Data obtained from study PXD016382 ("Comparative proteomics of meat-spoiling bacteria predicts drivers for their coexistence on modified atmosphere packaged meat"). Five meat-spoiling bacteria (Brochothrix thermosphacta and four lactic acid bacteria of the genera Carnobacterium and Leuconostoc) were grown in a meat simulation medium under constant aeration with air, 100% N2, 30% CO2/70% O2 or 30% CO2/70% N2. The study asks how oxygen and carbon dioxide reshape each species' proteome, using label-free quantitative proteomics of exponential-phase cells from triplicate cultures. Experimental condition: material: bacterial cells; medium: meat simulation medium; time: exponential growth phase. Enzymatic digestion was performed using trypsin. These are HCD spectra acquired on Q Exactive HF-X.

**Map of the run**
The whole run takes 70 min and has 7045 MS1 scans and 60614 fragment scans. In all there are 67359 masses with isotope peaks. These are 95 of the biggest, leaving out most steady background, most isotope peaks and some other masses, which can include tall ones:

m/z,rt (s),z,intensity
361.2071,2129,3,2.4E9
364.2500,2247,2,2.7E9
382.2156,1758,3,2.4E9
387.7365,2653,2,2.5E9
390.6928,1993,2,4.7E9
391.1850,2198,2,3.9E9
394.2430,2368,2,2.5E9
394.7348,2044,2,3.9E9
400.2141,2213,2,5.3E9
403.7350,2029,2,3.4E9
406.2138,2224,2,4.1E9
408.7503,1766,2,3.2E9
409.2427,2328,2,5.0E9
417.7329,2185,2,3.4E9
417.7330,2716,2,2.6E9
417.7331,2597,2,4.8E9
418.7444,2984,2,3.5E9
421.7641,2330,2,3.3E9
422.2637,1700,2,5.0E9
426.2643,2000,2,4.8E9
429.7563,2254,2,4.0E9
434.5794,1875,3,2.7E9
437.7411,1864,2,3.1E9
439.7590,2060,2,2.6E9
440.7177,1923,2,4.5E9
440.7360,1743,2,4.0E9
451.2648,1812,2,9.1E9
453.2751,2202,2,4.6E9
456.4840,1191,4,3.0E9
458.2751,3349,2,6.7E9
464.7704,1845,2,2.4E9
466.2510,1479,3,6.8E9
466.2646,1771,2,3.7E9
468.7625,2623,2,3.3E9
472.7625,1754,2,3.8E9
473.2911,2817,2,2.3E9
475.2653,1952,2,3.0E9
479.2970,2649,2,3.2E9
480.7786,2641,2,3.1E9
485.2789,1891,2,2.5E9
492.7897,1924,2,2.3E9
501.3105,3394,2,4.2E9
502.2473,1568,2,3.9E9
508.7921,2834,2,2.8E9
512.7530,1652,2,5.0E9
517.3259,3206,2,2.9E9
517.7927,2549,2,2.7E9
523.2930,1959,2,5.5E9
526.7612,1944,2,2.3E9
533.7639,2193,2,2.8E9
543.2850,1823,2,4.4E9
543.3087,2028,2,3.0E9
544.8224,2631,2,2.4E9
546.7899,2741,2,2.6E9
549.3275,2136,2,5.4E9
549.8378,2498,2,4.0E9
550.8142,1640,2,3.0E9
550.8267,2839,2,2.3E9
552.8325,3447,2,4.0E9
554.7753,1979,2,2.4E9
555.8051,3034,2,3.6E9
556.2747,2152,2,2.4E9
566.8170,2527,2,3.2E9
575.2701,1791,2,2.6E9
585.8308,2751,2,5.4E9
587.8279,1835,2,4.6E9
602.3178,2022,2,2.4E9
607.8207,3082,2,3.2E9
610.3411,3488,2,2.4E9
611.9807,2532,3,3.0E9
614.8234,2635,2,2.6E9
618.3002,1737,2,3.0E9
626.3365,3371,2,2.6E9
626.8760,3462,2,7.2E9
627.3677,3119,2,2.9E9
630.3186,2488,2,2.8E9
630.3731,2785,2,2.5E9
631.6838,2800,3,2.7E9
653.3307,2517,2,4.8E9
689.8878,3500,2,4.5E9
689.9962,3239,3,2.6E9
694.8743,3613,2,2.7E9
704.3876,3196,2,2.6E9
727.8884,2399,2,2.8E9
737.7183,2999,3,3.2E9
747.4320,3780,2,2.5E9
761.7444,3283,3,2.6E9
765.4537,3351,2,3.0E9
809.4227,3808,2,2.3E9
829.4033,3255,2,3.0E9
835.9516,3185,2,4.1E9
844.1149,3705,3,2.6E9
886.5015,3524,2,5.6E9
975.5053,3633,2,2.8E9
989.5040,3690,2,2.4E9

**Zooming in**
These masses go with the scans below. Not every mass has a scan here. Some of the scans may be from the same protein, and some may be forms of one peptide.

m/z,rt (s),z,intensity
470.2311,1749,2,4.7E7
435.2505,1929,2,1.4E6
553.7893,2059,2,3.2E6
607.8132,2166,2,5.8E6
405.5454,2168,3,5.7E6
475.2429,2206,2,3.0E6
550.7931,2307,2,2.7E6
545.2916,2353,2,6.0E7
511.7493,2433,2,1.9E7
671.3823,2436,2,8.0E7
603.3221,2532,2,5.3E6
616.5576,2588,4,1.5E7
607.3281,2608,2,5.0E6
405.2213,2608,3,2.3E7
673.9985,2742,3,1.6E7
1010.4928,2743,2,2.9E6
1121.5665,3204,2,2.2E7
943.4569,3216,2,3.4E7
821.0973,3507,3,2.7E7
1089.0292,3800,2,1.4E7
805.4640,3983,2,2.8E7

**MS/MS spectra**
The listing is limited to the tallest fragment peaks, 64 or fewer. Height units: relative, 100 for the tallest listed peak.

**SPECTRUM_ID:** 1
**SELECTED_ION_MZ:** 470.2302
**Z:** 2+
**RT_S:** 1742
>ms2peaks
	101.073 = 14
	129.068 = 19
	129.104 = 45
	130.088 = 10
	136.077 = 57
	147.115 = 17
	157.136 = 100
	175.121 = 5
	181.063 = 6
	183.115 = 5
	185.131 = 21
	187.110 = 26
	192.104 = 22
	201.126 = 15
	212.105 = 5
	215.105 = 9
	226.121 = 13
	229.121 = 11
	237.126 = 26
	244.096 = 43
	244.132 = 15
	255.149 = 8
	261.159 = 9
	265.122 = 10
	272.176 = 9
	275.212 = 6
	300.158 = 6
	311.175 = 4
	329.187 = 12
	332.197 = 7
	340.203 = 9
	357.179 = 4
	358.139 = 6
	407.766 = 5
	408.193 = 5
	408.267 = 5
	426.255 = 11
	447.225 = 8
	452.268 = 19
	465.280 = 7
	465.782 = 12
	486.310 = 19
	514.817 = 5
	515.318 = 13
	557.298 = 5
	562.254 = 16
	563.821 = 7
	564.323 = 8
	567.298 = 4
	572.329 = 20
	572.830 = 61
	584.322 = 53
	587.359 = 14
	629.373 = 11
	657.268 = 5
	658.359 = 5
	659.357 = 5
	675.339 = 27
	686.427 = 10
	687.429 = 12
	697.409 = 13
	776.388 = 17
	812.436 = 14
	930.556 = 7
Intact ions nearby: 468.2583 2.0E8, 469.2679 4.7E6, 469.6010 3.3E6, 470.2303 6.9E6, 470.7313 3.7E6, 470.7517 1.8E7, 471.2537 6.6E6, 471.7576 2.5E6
Peaks accounted for: y1 +K (147.12), y2 +N (261.16), y3 +A (332.20), y4 +D (447.23), y5 +D (562.25), y6 +I (675.34), y7 +T (776.39), b2 +YT (265.12), y1-H2O (129.10), y1-NH3 (130.09), y2-NH3 (244.13), a2 (237.13), imm. Y (136.08)
Peptide candidates:
1) YTIDDANK (confident, 99%)
Source protein: Oxidoreductase ion channel (C122C_1782, A0ABM9VA29)
Looks chimeric with: GADLNPTPR, 2+, precursor 470.75. Ions: b2 (129.07), y1 (175.12), b3 (244.10), y2 (272.18), b4 (357.18), y5 (584.32), y6 (697.41), y7 (812.44)

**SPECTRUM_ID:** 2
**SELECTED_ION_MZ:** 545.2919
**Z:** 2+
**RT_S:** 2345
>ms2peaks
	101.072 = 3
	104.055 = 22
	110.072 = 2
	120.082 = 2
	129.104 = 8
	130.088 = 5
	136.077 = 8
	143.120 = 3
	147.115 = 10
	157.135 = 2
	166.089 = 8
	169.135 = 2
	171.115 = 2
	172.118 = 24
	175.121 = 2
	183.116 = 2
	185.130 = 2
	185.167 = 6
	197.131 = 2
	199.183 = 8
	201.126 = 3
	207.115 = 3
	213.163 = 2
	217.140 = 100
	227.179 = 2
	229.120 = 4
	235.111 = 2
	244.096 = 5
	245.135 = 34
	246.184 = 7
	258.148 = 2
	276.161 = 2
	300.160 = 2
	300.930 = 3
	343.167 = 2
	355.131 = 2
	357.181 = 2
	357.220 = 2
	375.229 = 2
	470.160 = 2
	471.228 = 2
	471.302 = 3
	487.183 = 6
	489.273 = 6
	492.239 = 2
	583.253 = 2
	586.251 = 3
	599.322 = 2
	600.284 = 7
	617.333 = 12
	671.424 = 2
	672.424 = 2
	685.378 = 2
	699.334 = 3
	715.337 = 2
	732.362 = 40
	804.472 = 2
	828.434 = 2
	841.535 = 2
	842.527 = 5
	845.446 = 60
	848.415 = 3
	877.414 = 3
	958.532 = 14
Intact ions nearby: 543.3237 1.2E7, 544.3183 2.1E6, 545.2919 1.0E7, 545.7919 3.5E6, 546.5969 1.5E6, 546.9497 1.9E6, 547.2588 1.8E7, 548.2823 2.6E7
Peaks accounted for: y1 +K (147.12), y2 +V (246.18), y3 +E (375.23), y4 +N (489.27), y5 +Q (617.33), y6 +D (732.36), y7 +I (845.45), y8 +L (958.53), b2 +ML (245.14), y1-H2O (129.10), y1-NH3 (130.09), y3-H2O (357.22), y5-H2O (599.32), y6-NH3 (715.34), a2 (217.14), internal-LI-CO (199.18), internal-ID-CO (201.13), internal-LI (227.18), internal-ID (229.12), internal-DQ (244.10), internal-NEV (343.17), internal-IDQ (357.18), internal-IDQN (471.23), internal-DQNE (487.18), imm. Q (101.07), imm. M (104.06)
Peptide candidates:
1) MLIDQNEVK (confident, 99%)
Source protein: Oxidoreductase ion channel (C122C_1782, A0ABM9VA29)

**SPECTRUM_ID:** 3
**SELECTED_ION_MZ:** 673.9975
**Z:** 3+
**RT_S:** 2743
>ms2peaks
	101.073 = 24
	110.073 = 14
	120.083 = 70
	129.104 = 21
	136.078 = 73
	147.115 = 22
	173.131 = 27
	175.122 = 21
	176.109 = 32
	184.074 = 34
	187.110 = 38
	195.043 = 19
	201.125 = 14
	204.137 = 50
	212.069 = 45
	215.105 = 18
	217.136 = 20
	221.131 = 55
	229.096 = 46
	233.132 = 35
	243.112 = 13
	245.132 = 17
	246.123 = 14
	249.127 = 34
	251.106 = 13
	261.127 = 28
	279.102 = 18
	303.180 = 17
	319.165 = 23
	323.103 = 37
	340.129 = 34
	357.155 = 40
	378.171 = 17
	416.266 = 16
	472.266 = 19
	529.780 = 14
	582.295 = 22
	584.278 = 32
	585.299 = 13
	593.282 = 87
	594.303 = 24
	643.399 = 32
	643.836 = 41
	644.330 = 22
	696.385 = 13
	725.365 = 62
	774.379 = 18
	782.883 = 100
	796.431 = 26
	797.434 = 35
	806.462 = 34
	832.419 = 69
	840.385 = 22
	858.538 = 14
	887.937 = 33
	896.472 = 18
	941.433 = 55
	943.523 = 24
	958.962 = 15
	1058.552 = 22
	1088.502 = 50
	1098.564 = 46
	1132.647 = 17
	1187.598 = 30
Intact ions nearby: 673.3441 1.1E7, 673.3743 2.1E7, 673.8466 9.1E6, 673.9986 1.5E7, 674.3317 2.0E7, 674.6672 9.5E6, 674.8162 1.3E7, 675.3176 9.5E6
Peaks accounted for: y1 +R (175.12), y2 +Q (303.18), y3 +I (416.27), y5 +NL (643.40), y6 +Y (806.46), y7 +H (943.52), y7²⁺ (472.27), y8 +D (1058.55), y8²⁺ (529.78), y9 +E (1187.60), y9²⁺ (594.30), y10²⁺ +V (643.84), y11²⁺ +Y (725.37), y12²⁺ +D (782.88), y13²⁺ +V (832.42), b2 +NN (229.10), b3 +Q (357.16), y9-H2O²⁺ (585.30), y14-NH3²⁺ (887.94), b2-NH3 (212.07), b3-NH3 (340.13), internal-VD-CO (187.11), internal-VD (215.11), internal-NQ (243.11), internal-DY-CO (251.11), internal-DY (279.10), internal-VDY (378.17), imm. Q (101.07), imm. H (110.07), imm. Y (136.08)
Peptide candidates:
1) NNQVDYVEDHYNLIQR (confident, 99%)
Source protein: Oxidoreductase ion channel (C122C_1782, A0ABM9VA29)

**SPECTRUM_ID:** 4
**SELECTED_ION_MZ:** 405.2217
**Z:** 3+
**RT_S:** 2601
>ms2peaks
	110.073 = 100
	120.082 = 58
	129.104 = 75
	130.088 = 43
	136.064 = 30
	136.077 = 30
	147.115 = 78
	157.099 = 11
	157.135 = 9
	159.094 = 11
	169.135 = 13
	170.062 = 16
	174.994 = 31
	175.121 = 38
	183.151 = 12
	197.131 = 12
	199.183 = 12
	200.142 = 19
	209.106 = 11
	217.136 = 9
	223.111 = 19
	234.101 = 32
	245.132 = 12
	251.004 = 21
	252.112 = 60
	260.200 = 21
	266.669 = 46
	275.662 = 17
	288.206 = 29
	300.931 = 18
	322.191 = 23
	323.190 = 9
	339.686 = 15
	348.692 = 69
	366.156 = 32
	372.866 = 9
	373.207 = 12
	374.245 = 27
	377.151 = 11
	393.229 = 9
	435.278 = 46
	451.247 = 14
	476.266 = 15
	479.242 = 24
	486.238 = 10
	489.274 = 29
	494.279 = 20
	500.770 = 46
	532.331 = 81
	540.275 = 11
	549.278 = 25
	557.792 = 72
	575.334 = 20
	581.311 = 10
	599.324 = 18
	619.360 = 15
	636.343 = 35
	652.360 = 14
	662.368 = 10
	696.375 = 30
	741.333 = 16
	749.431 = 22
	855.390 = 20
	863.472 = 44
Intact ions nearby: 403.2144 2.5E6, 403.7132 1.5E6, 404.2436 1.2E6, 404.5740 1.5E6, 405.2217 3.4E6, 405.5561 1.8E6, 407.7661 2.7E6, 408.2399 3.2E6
Peaks accounted for: y1 +K (147.12), y2 +L (260.20), y3 +N (374.25), y4 +D (489.27), y5 +F (636.34), y6 +L (749.43), y7 +N (863.47), y8²⁺ +H (500.77), y10²⁺ +GG (557.79), b2 +VG (157.10), y1-NH3 (130.09), y10-NH3²⁺ (549.28), a2 (129.10), internal-GGH (252.11), internal-GGHN (366.16), internal-FDN (377.15), imm. H (110.07), imm. F (120.08)
Peptide candidates:
1) VGGHNLFDNLK (confident, 99%)
Source protein: Oxidoreductase ion channel (C122C_1782, A0ABM9VA29)

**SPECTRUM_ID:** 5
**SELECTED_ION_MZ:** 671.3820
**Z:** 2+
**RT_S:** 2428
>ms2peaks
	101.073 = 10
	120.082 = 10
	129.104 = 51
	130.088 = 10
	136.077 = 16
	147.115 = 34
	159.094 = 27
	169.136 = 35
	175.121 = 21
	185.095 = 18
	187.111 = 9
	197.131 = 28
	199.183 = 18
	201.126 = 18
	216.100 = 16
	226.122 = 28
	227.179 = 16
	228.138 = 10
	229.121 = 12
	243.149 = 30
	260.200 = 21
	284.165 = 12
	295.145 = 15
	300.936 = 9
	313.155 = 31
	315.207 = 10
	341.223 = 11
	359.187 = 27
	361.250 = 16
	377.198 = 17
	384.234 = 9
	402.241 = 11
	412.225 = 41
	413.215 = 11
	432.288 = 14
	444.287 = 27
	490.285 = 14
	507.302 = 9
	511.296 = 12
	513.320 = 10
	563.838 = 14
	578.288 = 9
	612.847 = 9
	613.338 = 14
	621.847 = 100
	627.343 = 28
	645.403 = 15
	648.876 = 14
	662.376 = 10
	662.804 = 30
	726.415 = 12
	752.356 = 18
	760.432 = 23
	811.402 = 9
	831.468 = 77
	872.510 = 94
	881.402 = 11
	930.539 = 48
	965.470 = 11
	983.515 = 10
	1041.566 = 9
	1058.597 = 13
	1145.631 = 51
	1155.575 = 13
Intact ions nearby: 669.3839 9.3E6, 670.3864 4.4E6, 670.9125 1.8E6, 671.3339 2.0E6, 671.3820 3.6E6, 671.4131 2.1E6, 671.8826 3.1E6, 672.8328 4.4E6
Peaks accounted for: y1 +K (147.12), y2 +L (260.20), y3 +T (361.25), y4 +A (432.29), y6 +NV (645.40), y7 +D (760.43), y8 +A (831.47), y9 +V (930.54), y10 +Q (1058.60), y11 +S (1145.63), y12²⁺ +P (621.85), b2 +VP (197.13), b3 +S (284.17), b4 +Q (412.23), b5 +V (511.30), b8 +ADN (811.40), y1-H2O (129.10), y1-NH3 (130.09), y10-NH3 (1041.57), y12-H2O²⁺ (612.85), y12-NH3²⁺ (613.34), a2 (169.14), precursor-H2O²⁺ (662.38), internal-PS (185.10), internal-SQ (216.10), internal-QV (228.14), internal-PSQ-H2O (295.15), internal-PSQ (313.16), imm. Q (101.07)
Peptide candidates:
1) VPSQVADNVATLK (confident, 99%)
Source protein: Oxidoreductase ion channel (C122C_1782, A0ABM9VA29)

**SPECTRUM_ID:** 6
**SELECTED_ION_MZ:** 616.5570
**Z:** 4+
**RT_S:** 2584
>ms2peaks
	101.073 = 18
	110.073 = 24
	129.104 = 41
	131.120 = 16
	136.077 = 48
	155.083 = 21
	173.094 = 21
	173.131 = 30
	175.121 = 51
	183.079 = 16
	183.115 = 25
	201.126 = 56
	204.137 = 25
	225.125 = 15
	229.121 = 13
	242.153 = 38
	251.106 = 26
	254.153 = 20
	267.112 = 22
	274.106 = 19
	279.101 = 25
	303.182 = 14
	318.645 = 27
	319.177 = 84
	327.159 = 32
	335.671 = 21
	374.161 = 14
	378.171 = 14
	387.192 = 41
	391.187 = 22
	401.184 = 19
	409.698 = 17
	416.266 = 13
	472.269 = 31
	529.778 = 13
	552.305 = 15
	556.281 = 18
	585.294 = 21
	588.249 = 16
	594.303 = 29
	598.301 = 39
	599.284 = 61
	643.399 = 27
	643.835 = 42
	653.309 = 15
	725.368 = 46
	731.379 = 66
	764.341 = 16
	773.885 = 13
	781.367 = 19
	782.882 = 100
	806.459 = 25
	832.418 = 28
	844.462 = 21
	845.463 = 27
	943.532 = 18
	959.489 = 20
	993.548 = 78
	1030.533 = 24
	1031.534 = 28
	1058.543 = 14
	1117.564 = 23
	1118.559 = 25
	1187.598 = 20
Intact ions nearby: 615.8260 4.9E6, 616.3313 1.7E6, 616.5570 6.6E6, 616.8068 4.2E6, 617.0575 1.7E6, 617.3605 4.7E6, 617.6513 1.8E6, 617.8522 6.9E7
Peaks accounted for: y1 +R (175.12), y2 +Q (303.18), y3 +I (416.27), y5 +NL (643.40), y6 +Y (806.46), y7 +H (943.53), y7²⁺ (472.27), y8 +D (1058.54), y8²⁺ (529.78), y9 +E (1187.60), y9²⁺ (594.30), y10²⁺ +V (643.84), y11²⁺ +Y (725.37), y12²⁺ +D (782.88), y13²⁺ +V (832.42), y9-H2O²⁺ (585.29), y12-H2O²⁺ (773.89), b2-H2O (183.08), b6-H2O (653.31), b6-H2O²⁺ (327.16), b7-H2O (781.37), b7-H2O²⁺ (391.19), a2 (173.09), internal-VDY (378.17), imm. Q (101.07), imm. H (110.07), imm. Y (136.08)
Peptide candidates:
1) EANKNNQVDYVEDHYNLIQR via the M+1 peak (confident, 99%)
Source protein: Oxidoreductase ion channel (C122C_1782, A0ABM9VA29)

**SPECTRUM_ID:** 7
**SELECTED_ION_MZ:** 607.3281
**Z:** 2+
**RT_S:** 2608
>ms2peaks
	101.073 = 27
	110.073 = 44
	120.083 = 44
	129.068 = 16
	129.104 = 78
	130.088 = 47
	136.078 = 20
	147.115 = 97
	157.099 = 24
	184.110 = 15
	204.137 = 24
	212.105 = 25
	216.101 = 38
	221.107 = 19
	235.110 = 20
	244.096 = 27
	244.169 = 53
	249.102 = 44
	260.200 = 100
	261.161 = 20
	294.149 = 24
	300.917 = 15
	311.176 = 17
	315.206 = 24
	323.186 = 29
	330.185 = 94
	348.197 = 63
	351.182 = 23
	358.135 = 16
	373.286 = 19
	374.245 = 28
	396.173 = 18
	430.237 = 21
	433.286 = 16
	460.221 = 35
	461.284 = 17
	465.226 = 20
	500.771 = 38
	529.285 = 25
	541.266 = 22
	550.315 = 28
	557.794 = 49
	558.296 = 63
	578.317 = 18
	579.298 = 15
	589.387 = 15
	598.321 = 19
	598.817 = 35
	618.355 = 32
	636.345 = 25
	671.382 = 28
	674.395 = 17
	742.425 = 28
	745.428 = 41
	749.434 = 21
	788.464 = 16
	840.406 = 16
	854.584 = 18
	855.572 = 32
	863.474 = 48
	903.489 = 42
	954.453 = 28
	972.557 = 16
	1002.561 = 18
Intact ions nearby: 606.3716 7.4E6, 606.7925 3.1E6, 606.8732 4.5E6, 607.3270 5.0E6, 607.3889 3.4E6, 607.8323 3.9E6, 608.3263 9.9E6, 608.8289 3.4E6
Same neutral mass as scan 4, in a different charge state and at about the same time. The peaks in common include that scan's y1, y2, y3, y5, y6, y7, y8²⁺ and y10²⁺.
Peaks accounted for: y1 +K (147.12), y2 +L (260.20), y3 +N (374.25), y5 +FD (636.35), y6 +L (749.43), y7 +N (863.47), y8²⁺ +H (500.77), y9²⁺ +G (529.29), y10²⁺ +G (557.79), b2 +VG (157.10), b4 +GH (351.18), b5 +N (465.23), b6 +L (578.32), b8 +FD (840.41), b9 +N (954.45), y1-NH3 (130.09), a2 (129.10), a4 (323.19), a6 (550.32), precursor-H2O²⁺ (598.32), precursor-NH3²⁺ (598.82), internal-LF (261.16), imm. H (110.07), imm. F (120.08), y10²⁺ isotope (558.30)
Peptide candidates:
1) VGGHNLFDNLK (confident, 99%)
Source protein: Oxidoreductase ion channel (C122C_1782, A0ABM9VA29)

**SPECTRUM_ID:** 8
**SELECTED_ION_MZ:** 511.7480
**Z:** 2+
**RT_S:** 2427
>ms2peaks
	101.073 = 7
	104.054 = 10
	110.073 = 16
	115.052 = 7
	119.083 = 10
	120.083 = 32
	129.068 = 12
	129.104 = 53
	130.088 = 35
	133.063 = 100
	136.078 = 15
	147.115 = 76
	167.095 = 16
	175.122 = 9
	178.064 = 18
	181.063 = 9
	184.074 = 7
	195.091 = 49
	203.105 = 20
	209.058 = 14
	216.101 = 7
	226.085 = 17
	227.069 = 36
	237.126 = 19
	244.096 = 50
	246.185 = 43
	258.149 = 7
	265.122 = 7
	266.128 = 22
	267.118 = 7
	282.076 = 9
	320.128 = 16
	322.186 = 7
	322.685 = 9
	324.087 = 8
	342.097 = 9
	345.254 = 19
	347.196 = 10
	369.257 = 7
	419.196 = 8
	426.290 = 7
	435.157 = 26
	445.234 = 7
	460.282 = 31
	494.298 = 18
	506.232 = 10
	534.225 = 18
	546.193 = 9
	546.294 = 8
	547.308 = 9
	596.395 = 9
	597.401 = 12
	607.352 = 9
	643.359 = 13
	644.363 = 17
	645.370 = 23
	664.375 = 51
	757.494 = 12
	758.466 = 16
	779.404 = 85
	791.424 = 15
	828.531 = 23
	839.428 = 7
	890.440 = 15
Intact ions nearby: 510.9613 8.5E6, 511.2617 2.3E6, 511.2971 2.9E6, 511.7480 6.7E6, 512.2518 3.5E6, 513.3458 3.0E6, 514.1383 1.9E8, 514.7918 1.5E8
Peaks accounted for: y1 +K (147.12), y2 +V (246.19), y3 +V (345.25), y4 +D (460.28), y5 +F (607.35), y6 +G (664.38), y7 +D (779.40), b2 +DQ (244.10), y1-H2O (129.10), y1-NH3 (130.09), y8-NH3 (890.44), y8-H2O²⁺ (445.23), b2-H2O (226.09), b2-NH3 (227.07), b3-NH3 (342.10), b5-NH3 (546.19), a2 (216.10), internal-DGF (320.13), internal-GFDV (419.20), internal-DGFD (435.16), imm. Q (101.07), imm. F (120.08)
Peptide candidates:
1) DQDGFDVVK (confident, 99%)
Source protein: Oxidoreductase ion channel (C122C_1782, A0ABM9VA29)
Looks chimeric with: GHALLALAEK, 2+, precursor 511.81. Ions: b2 (195.09), b3 (266.13), y3 (347.20), y7 (757.49), y8 (828.53)

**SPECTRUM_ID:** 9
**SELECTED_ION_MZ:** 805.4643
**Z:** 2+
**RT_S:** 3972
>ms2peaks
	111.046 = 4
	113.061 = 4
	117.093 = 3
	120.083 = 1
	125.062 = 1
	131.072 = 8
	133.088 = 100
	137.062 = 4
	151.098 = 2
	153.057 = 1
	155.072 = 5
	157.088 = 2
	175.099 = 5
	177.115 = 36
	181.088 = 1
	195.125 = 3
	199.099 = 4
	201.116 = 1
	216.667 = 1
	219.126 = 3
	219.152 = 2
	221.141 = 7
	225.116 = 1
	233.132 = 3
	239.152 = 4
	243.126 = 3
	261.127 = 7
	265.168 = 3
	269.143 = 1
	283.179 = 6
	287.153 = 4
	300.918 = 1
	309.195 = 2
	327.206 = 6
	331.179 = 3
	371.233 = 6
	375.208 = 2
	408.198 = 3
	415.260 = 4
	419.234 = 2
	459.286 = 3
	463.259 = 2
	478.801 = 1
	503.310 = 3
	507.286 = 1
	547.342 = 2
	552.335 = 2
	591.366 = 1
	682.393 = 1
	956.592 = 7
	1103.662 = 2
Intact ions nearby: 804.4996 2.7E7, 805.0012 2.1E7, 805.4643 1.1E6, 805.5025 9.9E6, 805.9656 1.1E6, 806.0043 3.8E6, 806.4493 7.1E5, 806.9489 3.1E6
Peaks accounted for: y10 (956.59), y10²⁺ (478.80), y11 +F (1103.66), y11²⁺ (552.34), y13²⁺ +PY (682.39), a2 (219.15), imm. F (120.08)
Peptide candidates:
1) FVPYFPLASGLLTGK (possible, 60%)
2) something else (possible, 40%)
Source protein: Oxidoreductase ion channel (C122C_1782, A0ABM9VA29), if the peptide is right

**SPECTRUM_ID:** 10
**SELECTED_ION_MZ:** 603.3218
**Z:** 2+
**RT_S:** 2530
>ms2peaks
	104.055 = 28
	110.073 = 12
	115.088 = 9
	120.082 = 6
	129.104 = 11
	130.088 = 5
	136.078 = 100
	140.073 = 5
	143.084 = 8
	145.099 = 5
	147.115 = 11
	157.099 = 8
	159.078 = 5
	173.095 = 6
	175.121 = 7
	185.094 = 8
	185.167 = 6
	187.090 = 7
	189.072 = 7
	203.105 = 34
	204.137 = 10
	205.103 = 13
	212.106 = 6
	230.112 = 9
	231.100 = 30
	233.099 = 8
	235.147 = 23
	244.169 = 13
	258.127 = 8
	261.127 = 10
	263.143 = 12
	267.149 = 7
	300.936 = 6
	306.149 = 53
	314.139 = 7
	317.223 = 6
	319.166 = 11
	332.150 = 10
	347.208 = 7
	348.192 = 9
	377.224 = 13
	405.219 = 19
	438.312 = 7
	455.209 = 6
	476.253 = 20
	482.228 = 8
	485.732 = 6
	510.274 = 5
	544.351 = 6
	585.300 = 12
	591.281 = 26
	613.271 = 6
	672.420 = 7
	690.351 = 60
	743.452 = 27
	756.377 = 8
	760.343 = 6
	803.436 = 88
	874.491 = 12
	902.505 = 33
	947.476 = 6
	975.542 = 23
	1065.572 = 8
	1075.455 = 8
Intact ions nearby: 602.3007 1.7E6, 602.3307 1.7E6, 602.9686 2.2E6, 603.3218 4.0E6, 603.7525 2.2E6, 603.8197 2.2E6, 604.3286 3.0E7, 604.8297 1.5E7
Peaks accounted for: y1 +K (147.12), y3 +GI (317.22), y5 +NL (544.35), y7 +AQ (743.45), y8 +M (874.49), y9 +T (975.54), b2 +TE (231.10), b3 +T (332.15), y1-H2O (129.10), y1-NH3 (130.09), b3-H2O (314.14), a2 (203.11), imm. M (104.06)
Peptide candidates:
1) TETMAQNLGIK (confident, 99%)
Source protein: Ribose-5-phosphate isomerase A (rpiA, A0A9Q3SZC6)

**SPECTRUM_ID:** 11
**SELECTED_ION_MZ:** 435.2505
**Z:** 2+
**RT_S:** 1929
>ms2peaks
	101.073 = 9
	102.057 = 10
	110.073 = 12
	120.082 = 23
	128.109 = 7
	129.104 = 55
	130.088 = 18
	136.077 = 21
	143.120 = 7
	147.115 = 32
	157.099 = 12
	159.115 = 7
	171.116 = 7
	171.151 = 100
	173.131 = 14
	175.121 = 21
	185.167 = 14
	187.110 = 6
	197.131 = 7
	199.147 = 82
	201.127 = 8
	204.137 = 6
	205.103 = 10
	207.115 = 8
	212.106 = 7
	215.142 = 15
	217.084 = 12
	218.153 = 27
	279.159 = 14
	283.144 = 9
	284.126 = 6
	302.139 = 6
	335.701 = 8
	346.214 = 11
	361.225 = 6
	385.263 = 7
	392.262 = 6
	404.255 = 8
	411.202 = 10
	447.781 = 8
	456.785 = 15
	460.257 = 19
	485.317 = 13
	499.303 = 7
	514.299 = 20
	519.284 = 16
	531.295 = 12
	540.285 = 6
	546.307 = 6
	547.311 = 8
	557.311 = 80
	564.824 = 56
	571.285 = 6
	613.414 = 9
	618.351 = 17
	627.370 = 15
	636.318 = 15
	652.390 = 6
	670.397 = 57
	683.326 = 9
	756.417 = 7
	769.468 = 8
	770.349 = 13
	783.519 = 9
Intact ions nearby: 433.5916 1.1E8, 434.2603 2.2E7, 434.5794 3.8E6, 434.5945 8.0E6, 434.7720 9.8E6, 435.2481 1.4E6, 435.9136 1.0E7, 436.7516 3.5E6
Peaks accounted for: none made
Peptide candidates: no reliable match

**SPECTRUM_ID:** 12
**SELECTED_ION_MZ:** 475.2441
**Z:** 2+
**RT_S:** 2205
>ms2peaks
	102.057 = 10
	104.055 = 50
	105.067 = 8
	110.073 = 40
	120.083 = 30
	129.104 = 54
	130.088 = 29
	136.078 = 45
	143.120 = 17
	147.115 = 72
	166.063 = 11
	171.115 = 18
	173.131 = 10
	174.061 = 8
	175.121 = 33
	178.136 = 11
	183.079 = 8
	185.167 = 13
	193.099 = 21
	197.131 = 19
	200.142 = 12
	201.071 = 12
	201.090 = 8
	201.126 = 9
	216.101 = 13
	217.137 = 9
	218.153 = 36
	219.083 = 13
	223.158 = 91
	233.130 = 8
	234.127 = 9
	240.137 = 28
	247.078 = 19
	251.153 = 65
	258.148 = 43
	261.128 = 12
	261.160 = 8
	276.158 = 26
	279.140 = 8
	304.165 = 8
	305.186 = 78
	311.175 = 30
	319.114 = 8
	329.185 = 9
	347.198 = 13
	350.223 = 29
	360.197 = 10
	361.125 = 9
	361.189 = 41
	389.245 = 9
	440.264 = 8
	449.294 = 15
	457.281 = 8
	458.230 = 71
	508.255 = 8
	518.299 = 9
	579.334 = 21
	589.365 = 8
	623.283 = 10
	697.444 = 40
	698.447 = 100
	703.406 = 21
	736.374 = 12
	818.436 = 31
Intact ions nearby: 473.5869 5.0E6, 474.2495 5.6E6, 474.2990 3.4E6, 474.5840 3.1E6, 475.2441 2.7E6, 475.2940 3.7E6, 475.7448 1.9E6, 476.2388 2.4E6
Peaks accounted for: y1 +K (147.12), y2 +E (276.16), y3 +L (389.25), y5 +IS (589.37), y6 +N (703.41), y7 +D (818.44), b2 +MD (247.08), b3 +N (361.13), y1-H2O (129.10), y1-NH3 (130.09), y2-H2O (258.15), a2 (219.08), imm. E (102.06), imm. M (104.06)
Peptide candidates:
1) MDNISLEK (confident, 99%)
Source protein: Ribose-5-phosphate isomerase A (rpiA, A0A9Q3SZC6)

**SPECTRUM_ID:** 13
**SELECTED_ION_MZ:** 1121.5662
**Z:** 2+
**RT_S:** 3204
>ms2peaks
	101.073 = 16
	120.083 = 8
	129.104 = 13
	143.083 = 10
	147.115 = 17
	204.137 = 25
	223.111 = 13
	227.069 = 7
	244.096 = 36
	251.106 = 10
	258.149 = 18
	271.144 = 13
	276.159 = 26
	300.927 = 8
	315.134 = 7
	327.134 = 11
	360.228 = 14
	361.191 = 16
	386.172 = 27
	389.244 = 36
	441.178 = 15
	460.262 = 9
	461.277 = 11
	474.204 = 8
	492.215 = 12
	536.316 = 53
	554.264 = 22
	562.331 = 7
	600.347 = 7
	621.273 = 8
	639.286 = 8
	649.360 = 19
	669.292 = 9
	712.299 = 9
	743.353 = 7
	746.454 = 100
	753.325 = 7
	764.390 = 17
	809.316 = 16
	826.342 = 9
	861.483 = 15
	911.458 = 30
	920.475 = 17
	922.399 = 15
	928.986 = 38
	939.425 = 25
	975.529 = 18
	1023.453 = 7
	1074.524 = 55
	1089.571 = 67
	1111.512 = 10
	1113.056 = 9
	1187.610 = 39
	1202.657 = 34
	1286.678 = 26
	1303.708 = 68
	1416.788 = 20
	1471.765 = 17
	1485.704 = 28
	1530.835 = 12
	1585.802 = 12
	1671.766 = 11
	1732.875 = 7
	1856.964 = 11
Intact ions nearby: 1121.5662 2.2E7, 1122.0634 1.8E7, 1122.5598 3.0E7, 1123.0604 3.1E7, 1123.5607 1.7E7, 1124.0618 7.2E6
Peaks accounted for: y1 +K (147.12), y2 +E (276.16), y3 +L (389.24), y4 +F (536.32), y6 +PI (746.45), y7 +D (861.48), y8 +N (975.53), y9 +N (1089.57), y10 +I (1202.66), y11 +T (1303.71), y12 +L (1416.79), y13 +N (1530.84), y16 +PDN (1856.96), y16²⁺ (928.99), b2 +AA (143.08), b3 +Q (271.14), b4 +D (386.17), b7 +PDN (712.30), b8 +N (826.34), b9 +L (939.43), y1-H2O (129.10), y2-H2O (258.15), y11-NH3 (1286.68), y16-NH3²⁺ (920.48), b8-NH3 (809.32), b9-NH3 (922.40), b10-NH3 (1023.45), precursor-NH3²⁺ (1113.06), internal-QD (244.10), internal-AQD (315.13), internal-PDN (327.13), internal-PDNN (441.18), internal-PDNNL (554.26), internal-PIFLE (600.35), imm. Q (101.07), imm. F (120.08)
Peptide candidates:
1) AAQDPDNNLTINNDPIFLEK (confident, 99%)
Source protein: Oxidoreductase ion channel (C122C_1782, A0ABM9VA29)
Looks chimeric with: SYTGTFNGQVIYFDSTTGVGK, 2+, precursor 1121.55. Ions: y2 (204.14), b2 (251.11), y4 (360.23), y5 (461.28), y7 (649.36), y8 (764.39), y9 (911.46), y10 (1074.52), y11 (1187.61), y14 (1471.77), y15 (1585.80), y16 (1732.88)

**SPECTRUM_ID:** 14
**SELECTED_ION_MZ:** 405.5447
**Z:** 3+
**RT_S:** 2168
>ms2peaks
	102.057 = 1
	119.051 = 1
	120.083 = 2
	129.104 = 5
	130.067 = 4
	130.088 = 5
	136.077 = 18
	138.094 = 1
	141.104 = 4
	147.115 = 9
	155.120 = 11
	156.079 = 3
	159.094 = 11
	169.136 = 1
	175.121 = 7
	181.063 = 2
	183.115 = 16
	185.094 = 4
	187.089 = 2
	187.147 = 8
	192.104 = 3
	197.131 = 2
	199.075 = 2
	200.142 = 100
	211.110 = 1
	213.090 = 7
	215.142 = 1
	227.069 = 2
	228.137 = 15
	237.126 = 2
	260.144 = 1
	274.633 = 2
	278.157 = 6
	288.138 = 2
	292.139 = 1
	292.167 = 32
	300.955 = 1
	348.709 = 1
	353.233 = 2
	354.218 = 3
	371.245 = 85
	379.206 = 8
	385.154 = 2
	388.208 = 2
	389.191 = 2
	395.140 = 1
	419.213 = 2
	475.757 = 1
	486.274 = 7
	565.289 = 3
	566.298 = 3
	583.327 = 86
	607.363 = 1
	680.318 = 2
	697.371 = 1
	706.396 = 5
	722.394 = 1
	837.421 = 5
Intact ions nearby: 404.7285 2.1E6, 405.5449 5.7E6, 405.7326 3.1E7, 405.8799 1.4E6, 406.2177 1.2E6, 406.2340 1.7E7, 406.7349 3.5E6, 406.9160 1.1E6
Against scan 1, the neutral mass is about 275.17 Da heavier. Shared peaks include scan 1's y1. Shifted by that mass: that scan's y3 to 607.36 (y5 here), y4 to 722.39 (y6 here), y5 to 837.42 (y7 here).
Peaks accounted for: y1 +K (147.12), y5 (607.36), y6 +D (722.39), y7 +D (837.42), y7²⁺ (419.21), y8²⁺ +I (475.76), y1-H2O (129.10), y1-NH3 (130.09), a2 (237.13), imm. F (120.08), imm. Y (136.08)
Peptide candidates:
1) YTIDDANKFK (probable, 90%)
Source protein: Oxidoreductase ion channel (C122C_1782, A0ABM9VA29)

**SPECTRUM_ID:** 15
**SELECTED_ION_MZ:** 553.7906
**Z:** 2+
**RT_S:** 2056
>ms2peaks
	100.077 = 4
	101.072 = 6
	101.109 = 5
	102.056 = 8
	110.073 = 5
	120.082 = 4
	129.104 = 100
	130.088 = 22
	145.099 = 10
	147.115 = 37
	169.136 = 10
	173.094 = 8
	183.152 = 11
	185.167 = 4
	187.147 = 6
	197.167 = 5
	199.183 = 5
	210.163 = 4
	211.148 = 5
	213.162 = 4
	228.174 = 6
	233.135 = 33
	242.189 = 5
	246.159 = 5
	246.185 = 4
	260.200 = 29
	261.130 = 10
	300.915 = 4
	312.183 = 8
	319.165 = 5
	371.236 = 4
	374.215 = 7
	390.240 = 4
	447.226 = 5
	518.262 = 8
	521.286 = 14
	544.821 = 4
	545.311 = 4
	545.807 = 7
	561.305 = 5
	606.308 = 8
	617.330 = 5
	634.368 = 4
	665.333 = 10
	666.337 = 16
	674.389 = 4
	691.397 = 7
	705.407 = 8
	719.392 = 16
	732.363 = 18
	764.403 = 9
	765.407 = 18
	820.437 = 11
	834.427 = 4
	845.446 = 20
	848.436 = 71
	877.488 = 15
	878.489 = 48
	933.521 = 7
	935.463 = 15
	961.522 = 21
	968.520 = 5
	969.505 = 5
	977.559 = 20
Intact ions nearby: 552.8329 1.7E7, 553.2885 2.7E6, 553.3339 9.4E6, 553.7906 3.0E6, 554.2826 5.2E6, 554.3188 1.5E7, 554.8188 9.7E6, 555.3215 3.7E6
Peaks accounted for: y1 +K (147.12), y2 +V (246.19), y5 +QNE (617.33), y6 +D (732.36), y7 +I (845.45), b2 +M[Oxidation]L (261.13), b3 +I (374.22), y1-H2O (129.10), y1-NH3 (130.09), y2-H2O (228.17), a2 (233.14), precursor-CH4SO²⁺ (521.29), imm. Q (101.07), imm. K (101.11), imm. E (102.06)
Peptide candidates:
1) M[Oxidation]LIDQNEVK via the M+1 peak (confident, 99%)
Source protein: Oxidoreductase ion channel (C122C_1782, A0ABM9VA29)

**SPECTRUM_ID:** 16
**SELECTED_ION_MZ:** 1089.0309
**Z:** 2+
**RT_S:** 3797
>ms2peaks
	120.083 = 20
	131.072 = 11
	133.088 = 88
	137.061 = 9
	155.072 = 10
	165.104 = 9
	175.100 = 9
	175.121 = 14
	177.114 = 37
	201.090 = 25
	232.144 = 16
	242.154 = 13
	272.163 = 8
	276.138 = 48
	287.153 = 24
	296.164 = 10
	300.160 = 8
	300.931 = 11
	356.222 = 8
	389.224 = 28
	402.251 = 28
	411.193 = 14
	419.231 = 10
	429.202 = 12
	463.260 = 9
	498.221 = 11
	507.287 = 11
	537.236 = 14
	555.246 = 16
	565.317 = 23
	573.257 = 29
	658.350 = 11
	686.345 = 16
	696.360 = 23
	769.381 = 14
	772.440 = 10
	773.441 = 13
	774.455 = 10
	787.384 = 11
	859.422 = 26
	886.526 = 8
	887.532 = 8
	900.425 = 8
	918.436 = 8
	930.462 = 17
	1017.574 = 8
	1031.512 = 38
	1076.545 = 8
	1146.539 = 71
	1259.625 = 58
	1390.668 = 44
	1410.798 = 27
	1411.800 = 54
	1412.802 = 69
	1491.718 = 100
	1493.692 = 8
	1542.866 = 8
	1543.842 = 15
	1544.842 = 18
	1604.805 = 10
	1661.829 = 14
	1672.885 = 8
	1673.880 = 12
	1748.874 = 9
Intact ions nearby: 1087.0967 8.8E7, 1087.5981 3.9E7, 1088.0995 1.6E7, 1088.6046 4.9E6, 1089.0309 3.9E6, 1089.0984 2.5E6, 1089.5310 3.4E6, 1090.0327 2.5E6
Peaks accounted for: y1 +R (175.12), y2 +G (232.14), y4 +GL (402.25), y5 +Y (565.32), y6 +M (696.36), y7 +Y (859.42), y8 +A (930.46), y11 +IDT (1259.63), y12 +M (1390.67), y13 +T (1491.72), y14 +I (1604.81), y15 +G (1661.83), b2 +EA (201.09), b4 +LD (429.20), b6 +SG (573.26), b7 +I (686.35), b9 +TM (918.44), b10 +I (1031.51), b3-H2O (296.16), b4-H2O (411.19), b5-H2O (498.22), b6-H2O (555.25), b8-H2O (769.38), b9-H2O (900.43), a7 (658.35), internal-GIT (272.16), internal-ALD (300.16)
Peptide candidates:
1) EALDSGITMIDTAYMYGLGR (confident, 99%)
Source protein: Oxidoreductase ion channel (C122C_1782, A0ABM9VA29)

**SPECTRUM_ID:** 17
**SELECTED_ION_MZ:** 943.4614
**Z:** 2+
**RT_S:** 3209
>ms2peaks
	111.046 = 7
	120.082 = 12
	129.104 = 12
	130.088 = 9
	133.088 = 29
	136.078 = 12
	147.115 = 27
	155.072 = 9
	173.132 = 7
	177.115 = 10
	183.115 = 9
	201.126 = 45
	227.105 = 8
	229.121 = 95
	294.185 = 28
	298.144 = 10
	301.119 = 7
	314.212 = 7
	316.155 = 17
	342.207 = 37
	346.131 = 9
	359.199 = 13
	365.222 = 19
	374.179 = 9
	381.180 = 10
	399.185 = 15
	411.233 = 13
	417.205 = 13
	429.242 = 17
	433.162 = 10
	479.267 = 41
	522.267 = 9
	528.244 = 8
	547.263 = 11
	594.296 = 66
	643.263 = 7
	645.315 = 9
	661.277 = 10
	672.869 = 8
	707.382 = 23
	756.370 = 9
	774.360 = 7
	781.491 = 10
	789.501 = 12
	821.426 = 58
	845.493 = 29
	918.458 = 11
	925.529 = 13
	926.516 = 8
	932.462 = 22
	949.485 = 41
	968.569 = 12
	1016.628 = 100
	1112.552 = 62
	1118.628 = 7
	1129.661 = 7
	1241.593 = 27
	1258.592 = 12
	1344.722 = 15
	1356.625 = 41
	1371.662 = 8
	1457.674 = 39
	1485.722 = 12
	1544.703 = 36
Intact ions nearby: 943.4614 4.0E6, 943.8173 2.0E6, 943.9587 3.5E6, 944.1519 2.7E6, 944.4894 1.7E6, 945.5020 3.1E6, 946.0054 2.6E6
Peaks accounted for: y1 +K (147.12), y2 +F (294.19), y3 +A (365.22), y4 +N (479.27), y5 +D (594.30), y6 +I (707.38), y7 +N (821.43), y8 +Q (949.49), y9 +Y (1112.55), y10 +E (1241.59), y11 +D (1356.63), y12 +T (1457.67), y13 +S (1544.70), b2 +ID (229.12), b3 +L (342.21), b4 +S (429.24), b6 +TD (645.32), b7 +E (774.36), y1-H2O (129.10), y1-NH3 (130.09), y8-NH3 (932.46), b4-H2O (411.23), a2 (201.13), a3 (314.21), internal-DLS-H2O (298.14), internal-DNA (301.12), internal-DLS (316.16), internal-TDE (346.13), internal-DLST (417.21), internal-STDE (433.16), imm. F (120.08), imm. Y (136.08)
Peptide candidates:
1) IDLSTDEYQNIDNAFK (confident, 99%)
Source protein: Oxidoreductase ion channel (C122C_1782, A0ABM9VA29)

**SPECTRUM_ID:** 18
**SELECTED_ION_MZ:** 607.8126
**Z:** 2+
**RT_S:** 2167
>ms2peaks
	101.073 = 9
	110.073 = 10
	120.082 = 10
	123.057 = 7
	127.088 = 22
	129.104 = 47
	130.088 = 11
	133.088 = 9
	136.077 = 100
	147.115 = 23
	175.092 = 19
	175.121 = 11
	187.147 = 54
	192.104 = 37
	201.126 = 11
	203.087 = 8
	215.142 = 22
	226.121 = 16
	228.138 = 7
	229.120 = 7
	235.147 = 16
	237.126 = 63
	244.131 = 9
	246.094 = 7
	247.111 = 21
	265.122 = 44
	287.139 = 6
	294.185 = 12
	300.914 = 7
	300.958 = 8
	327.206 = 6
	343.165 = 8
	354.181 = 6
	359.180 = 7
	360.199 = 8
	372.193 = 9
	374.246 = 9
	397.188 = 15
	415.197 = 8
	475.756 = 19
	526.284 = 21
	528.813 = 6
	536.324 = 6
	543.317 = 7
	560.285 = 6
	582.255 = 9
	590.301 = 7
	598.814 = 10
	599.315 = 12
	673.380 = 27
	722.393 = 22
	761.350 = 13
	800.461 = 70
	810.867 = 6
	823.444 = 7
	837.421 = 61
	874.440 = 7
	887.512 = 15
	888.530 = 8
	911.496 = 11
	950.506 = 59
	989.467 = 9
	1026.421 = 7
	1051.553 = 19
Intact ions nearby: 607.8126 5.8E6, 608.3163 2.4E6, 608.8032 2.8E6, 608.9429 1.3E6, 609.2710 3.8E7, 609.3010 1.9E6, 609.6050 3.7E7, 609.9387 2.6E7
Same neutral mass as scan 14, in a different charge state and at about the same time. The peaks in common include scan 14's y1, y6, y7 and y8²⁺.
Peaks accounted for: y1 +K (147.12), y2 +F (294.19), y4 +NK (536.32), y6 +DA (722.39), y7 +D (837.42), y8 +I (950.51), y8²⁺ (475.76), y9 +T (1051.55), y9²⁺ (526.28), b2 +YT (265.12), y1-H2O (129.10), y1-NH3 (130.09), b2-H2O (247.11), b3-H2O (360.20), a2 (237.13), precursor-H2O²⁺ (598.81), internal-TI-CO (187.15), internal-ID-CO (201.13), internal-TI (215.14), internal-ID (229.12), imm. F (120.08), imm. Y (136.08), precursor-H2O²⁺ isotope (599.32)
Peptide candidates:
1) YTIDDANKFK (confident, 99%)
Source protein: Oxidoreductase ion channel (C122C_1782, A0ABM9VA29)

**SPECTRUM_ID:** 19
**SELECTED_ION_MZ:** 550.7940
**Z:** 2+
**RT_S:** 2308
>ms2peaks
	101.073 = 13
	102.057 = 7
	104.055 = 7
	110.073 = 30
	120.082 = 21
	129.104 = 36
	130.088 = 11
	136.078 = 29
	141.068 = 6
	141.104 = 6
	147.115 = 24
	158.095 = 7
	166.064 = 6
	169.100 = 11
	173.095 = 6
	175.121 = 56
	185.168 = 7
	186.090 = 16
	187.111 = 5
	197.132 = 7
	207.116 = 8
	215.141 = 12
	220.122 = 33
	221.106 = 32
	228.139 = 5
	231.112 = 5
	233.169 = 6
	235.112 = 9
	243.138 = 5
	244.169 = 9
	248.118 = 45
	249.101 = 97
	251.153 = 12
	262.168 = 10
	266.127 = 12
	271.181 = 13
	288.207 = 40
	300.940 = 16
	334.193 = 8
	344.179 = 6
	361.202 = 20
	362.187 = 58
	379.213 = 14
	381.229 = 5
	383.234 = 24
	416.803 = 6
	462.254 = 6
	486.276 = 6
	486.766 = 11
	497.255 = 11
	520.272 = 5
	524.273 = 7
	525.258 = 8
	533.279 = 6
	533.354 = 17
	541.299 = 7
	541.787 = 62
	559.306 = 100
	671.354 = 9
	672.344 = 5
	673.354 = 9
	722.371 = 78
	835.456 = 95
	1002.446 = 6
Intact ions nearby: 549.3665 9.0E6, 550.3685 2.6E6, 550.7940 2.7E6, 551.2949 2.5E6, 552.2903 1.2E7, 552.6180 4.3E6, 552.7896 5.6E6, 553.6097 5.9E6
Peaks accounted for: y1 +R (175.12), y2 +W (361.20), y3 +T (462.25), y4 +P (559.31), y5 +Y (722.37), y6 +L (835.46), y7²⁺ +H (486.77), b2 +QH (266.13), b3 +L (379.21), y1-NH3 (158.10), y2-NH3 (344.18), y4-H2O (541.30), b2-H2O (248.12), b2-NH3 (249.10), b3-NH3 (362.19), b4-H2O (524.27), b4-NH3 (525.26), a1 (101.07), precursor-H2O²⁺ (541.79), internal-HL (251.15), imm. H (110.07), imm. Y (136.08)
Peptide candidates:
1) QHLYPTWR (confident, 99%)
Source protein: Ribose-5-phosphate isomerase A (rpiA, A0A9Q3SZC6)

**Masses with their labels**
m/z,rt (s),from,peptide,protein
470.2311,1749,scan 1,YTIDDANK,Oxidoreductase ion channel (A0ABM9VA29)
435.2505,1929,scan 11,unlabelled,-
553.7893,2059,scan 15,M[Oxidation]LIDQNEVK via the M+1 peak,Oxidoreductase ion channel (A0ABM9VA29)
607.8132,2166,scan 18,YTIDDANKFK,Oxidoreductase ion channel (A0ABM9VA29)
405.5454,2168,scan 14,YTIDDANKFK,Oxidoreductase ion channel (A0ABM9VA29)
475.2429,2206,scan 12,MDNISLEK,rpiA
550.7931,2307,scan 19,QHLYPTWR,rpiA
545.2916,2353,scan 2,MLIDQNEVK,Oxidoreductase ion channel (A0ABM9VA29)
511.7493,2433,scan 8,DQDGFDVVK,Oxidoreductase ion channel (A0ABM9VA29)
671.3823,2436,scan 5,VPSQVADNVATLK,Oxidoreductase ion channel (A0ABM9VA29)
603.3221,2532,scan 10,TETMAQNLGIK,rpiA
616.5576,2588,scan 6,EANKNNQVDYVEDHYNLIQR via the M+1 peak,Oxidoreductase ion channel (A0ABM9VA29)
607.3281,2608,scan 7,VGGHNLFDNLK,Oxidoreductase ion channel (A0ABM9VA29)
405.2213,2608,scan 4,VGGHNLFDNLK,Oxidoreductase ion channel (A0ABM9VA29)
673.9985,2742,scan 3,NNQVDYVEDHYNLIQR,Oxidoreductase ion channel (A0ABM9VA29)
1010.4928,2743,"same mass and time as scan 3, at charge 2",NNQVDYVEDHYNLIQR,Oxidoreductase ion channel (A0ABM9VA29)
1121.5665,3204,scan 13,AAQDPDNNLTINNDPIFLEK,Oxidoreductase ion channel (A0ABM9VA29)
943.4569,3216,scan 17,IDLSTDEYQNIDNAFK,Oxidoreductase ion channel (A0ABM9VA29)
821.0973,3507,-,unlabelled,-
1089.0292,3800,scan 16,EALDSGITMIDTAYMYGLGR,Oxidoreductase ion channel (A0ABM9VA29)
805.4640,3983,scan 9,FVPYFPLASGLLTGK (uncertain),"Oxidoreductase ion channel (A0ABM9VA29), if the peptide is right"

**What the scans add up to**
- Scans 1, 2, 3, 4, 5, 6, 7, 8, 13, 14, 15, 16, 17 and 18: 11 peptides of Oxidoreductase ion channel (C122C_1782, A0ABM9VA29). These scans cover residues 1-9, 25-64, 87-106, 165-184, 216-225 and 276-304 of its 306 residues. Scan 9 may belong here too.
- Scans 10, 12 and 19: 3 peptides of Ribose-5-phosphate isomerase A (rpiA, A0A9Q3SZC6). These scans cover residues 1-8, 60-70 and 154-161 of its 231 residues.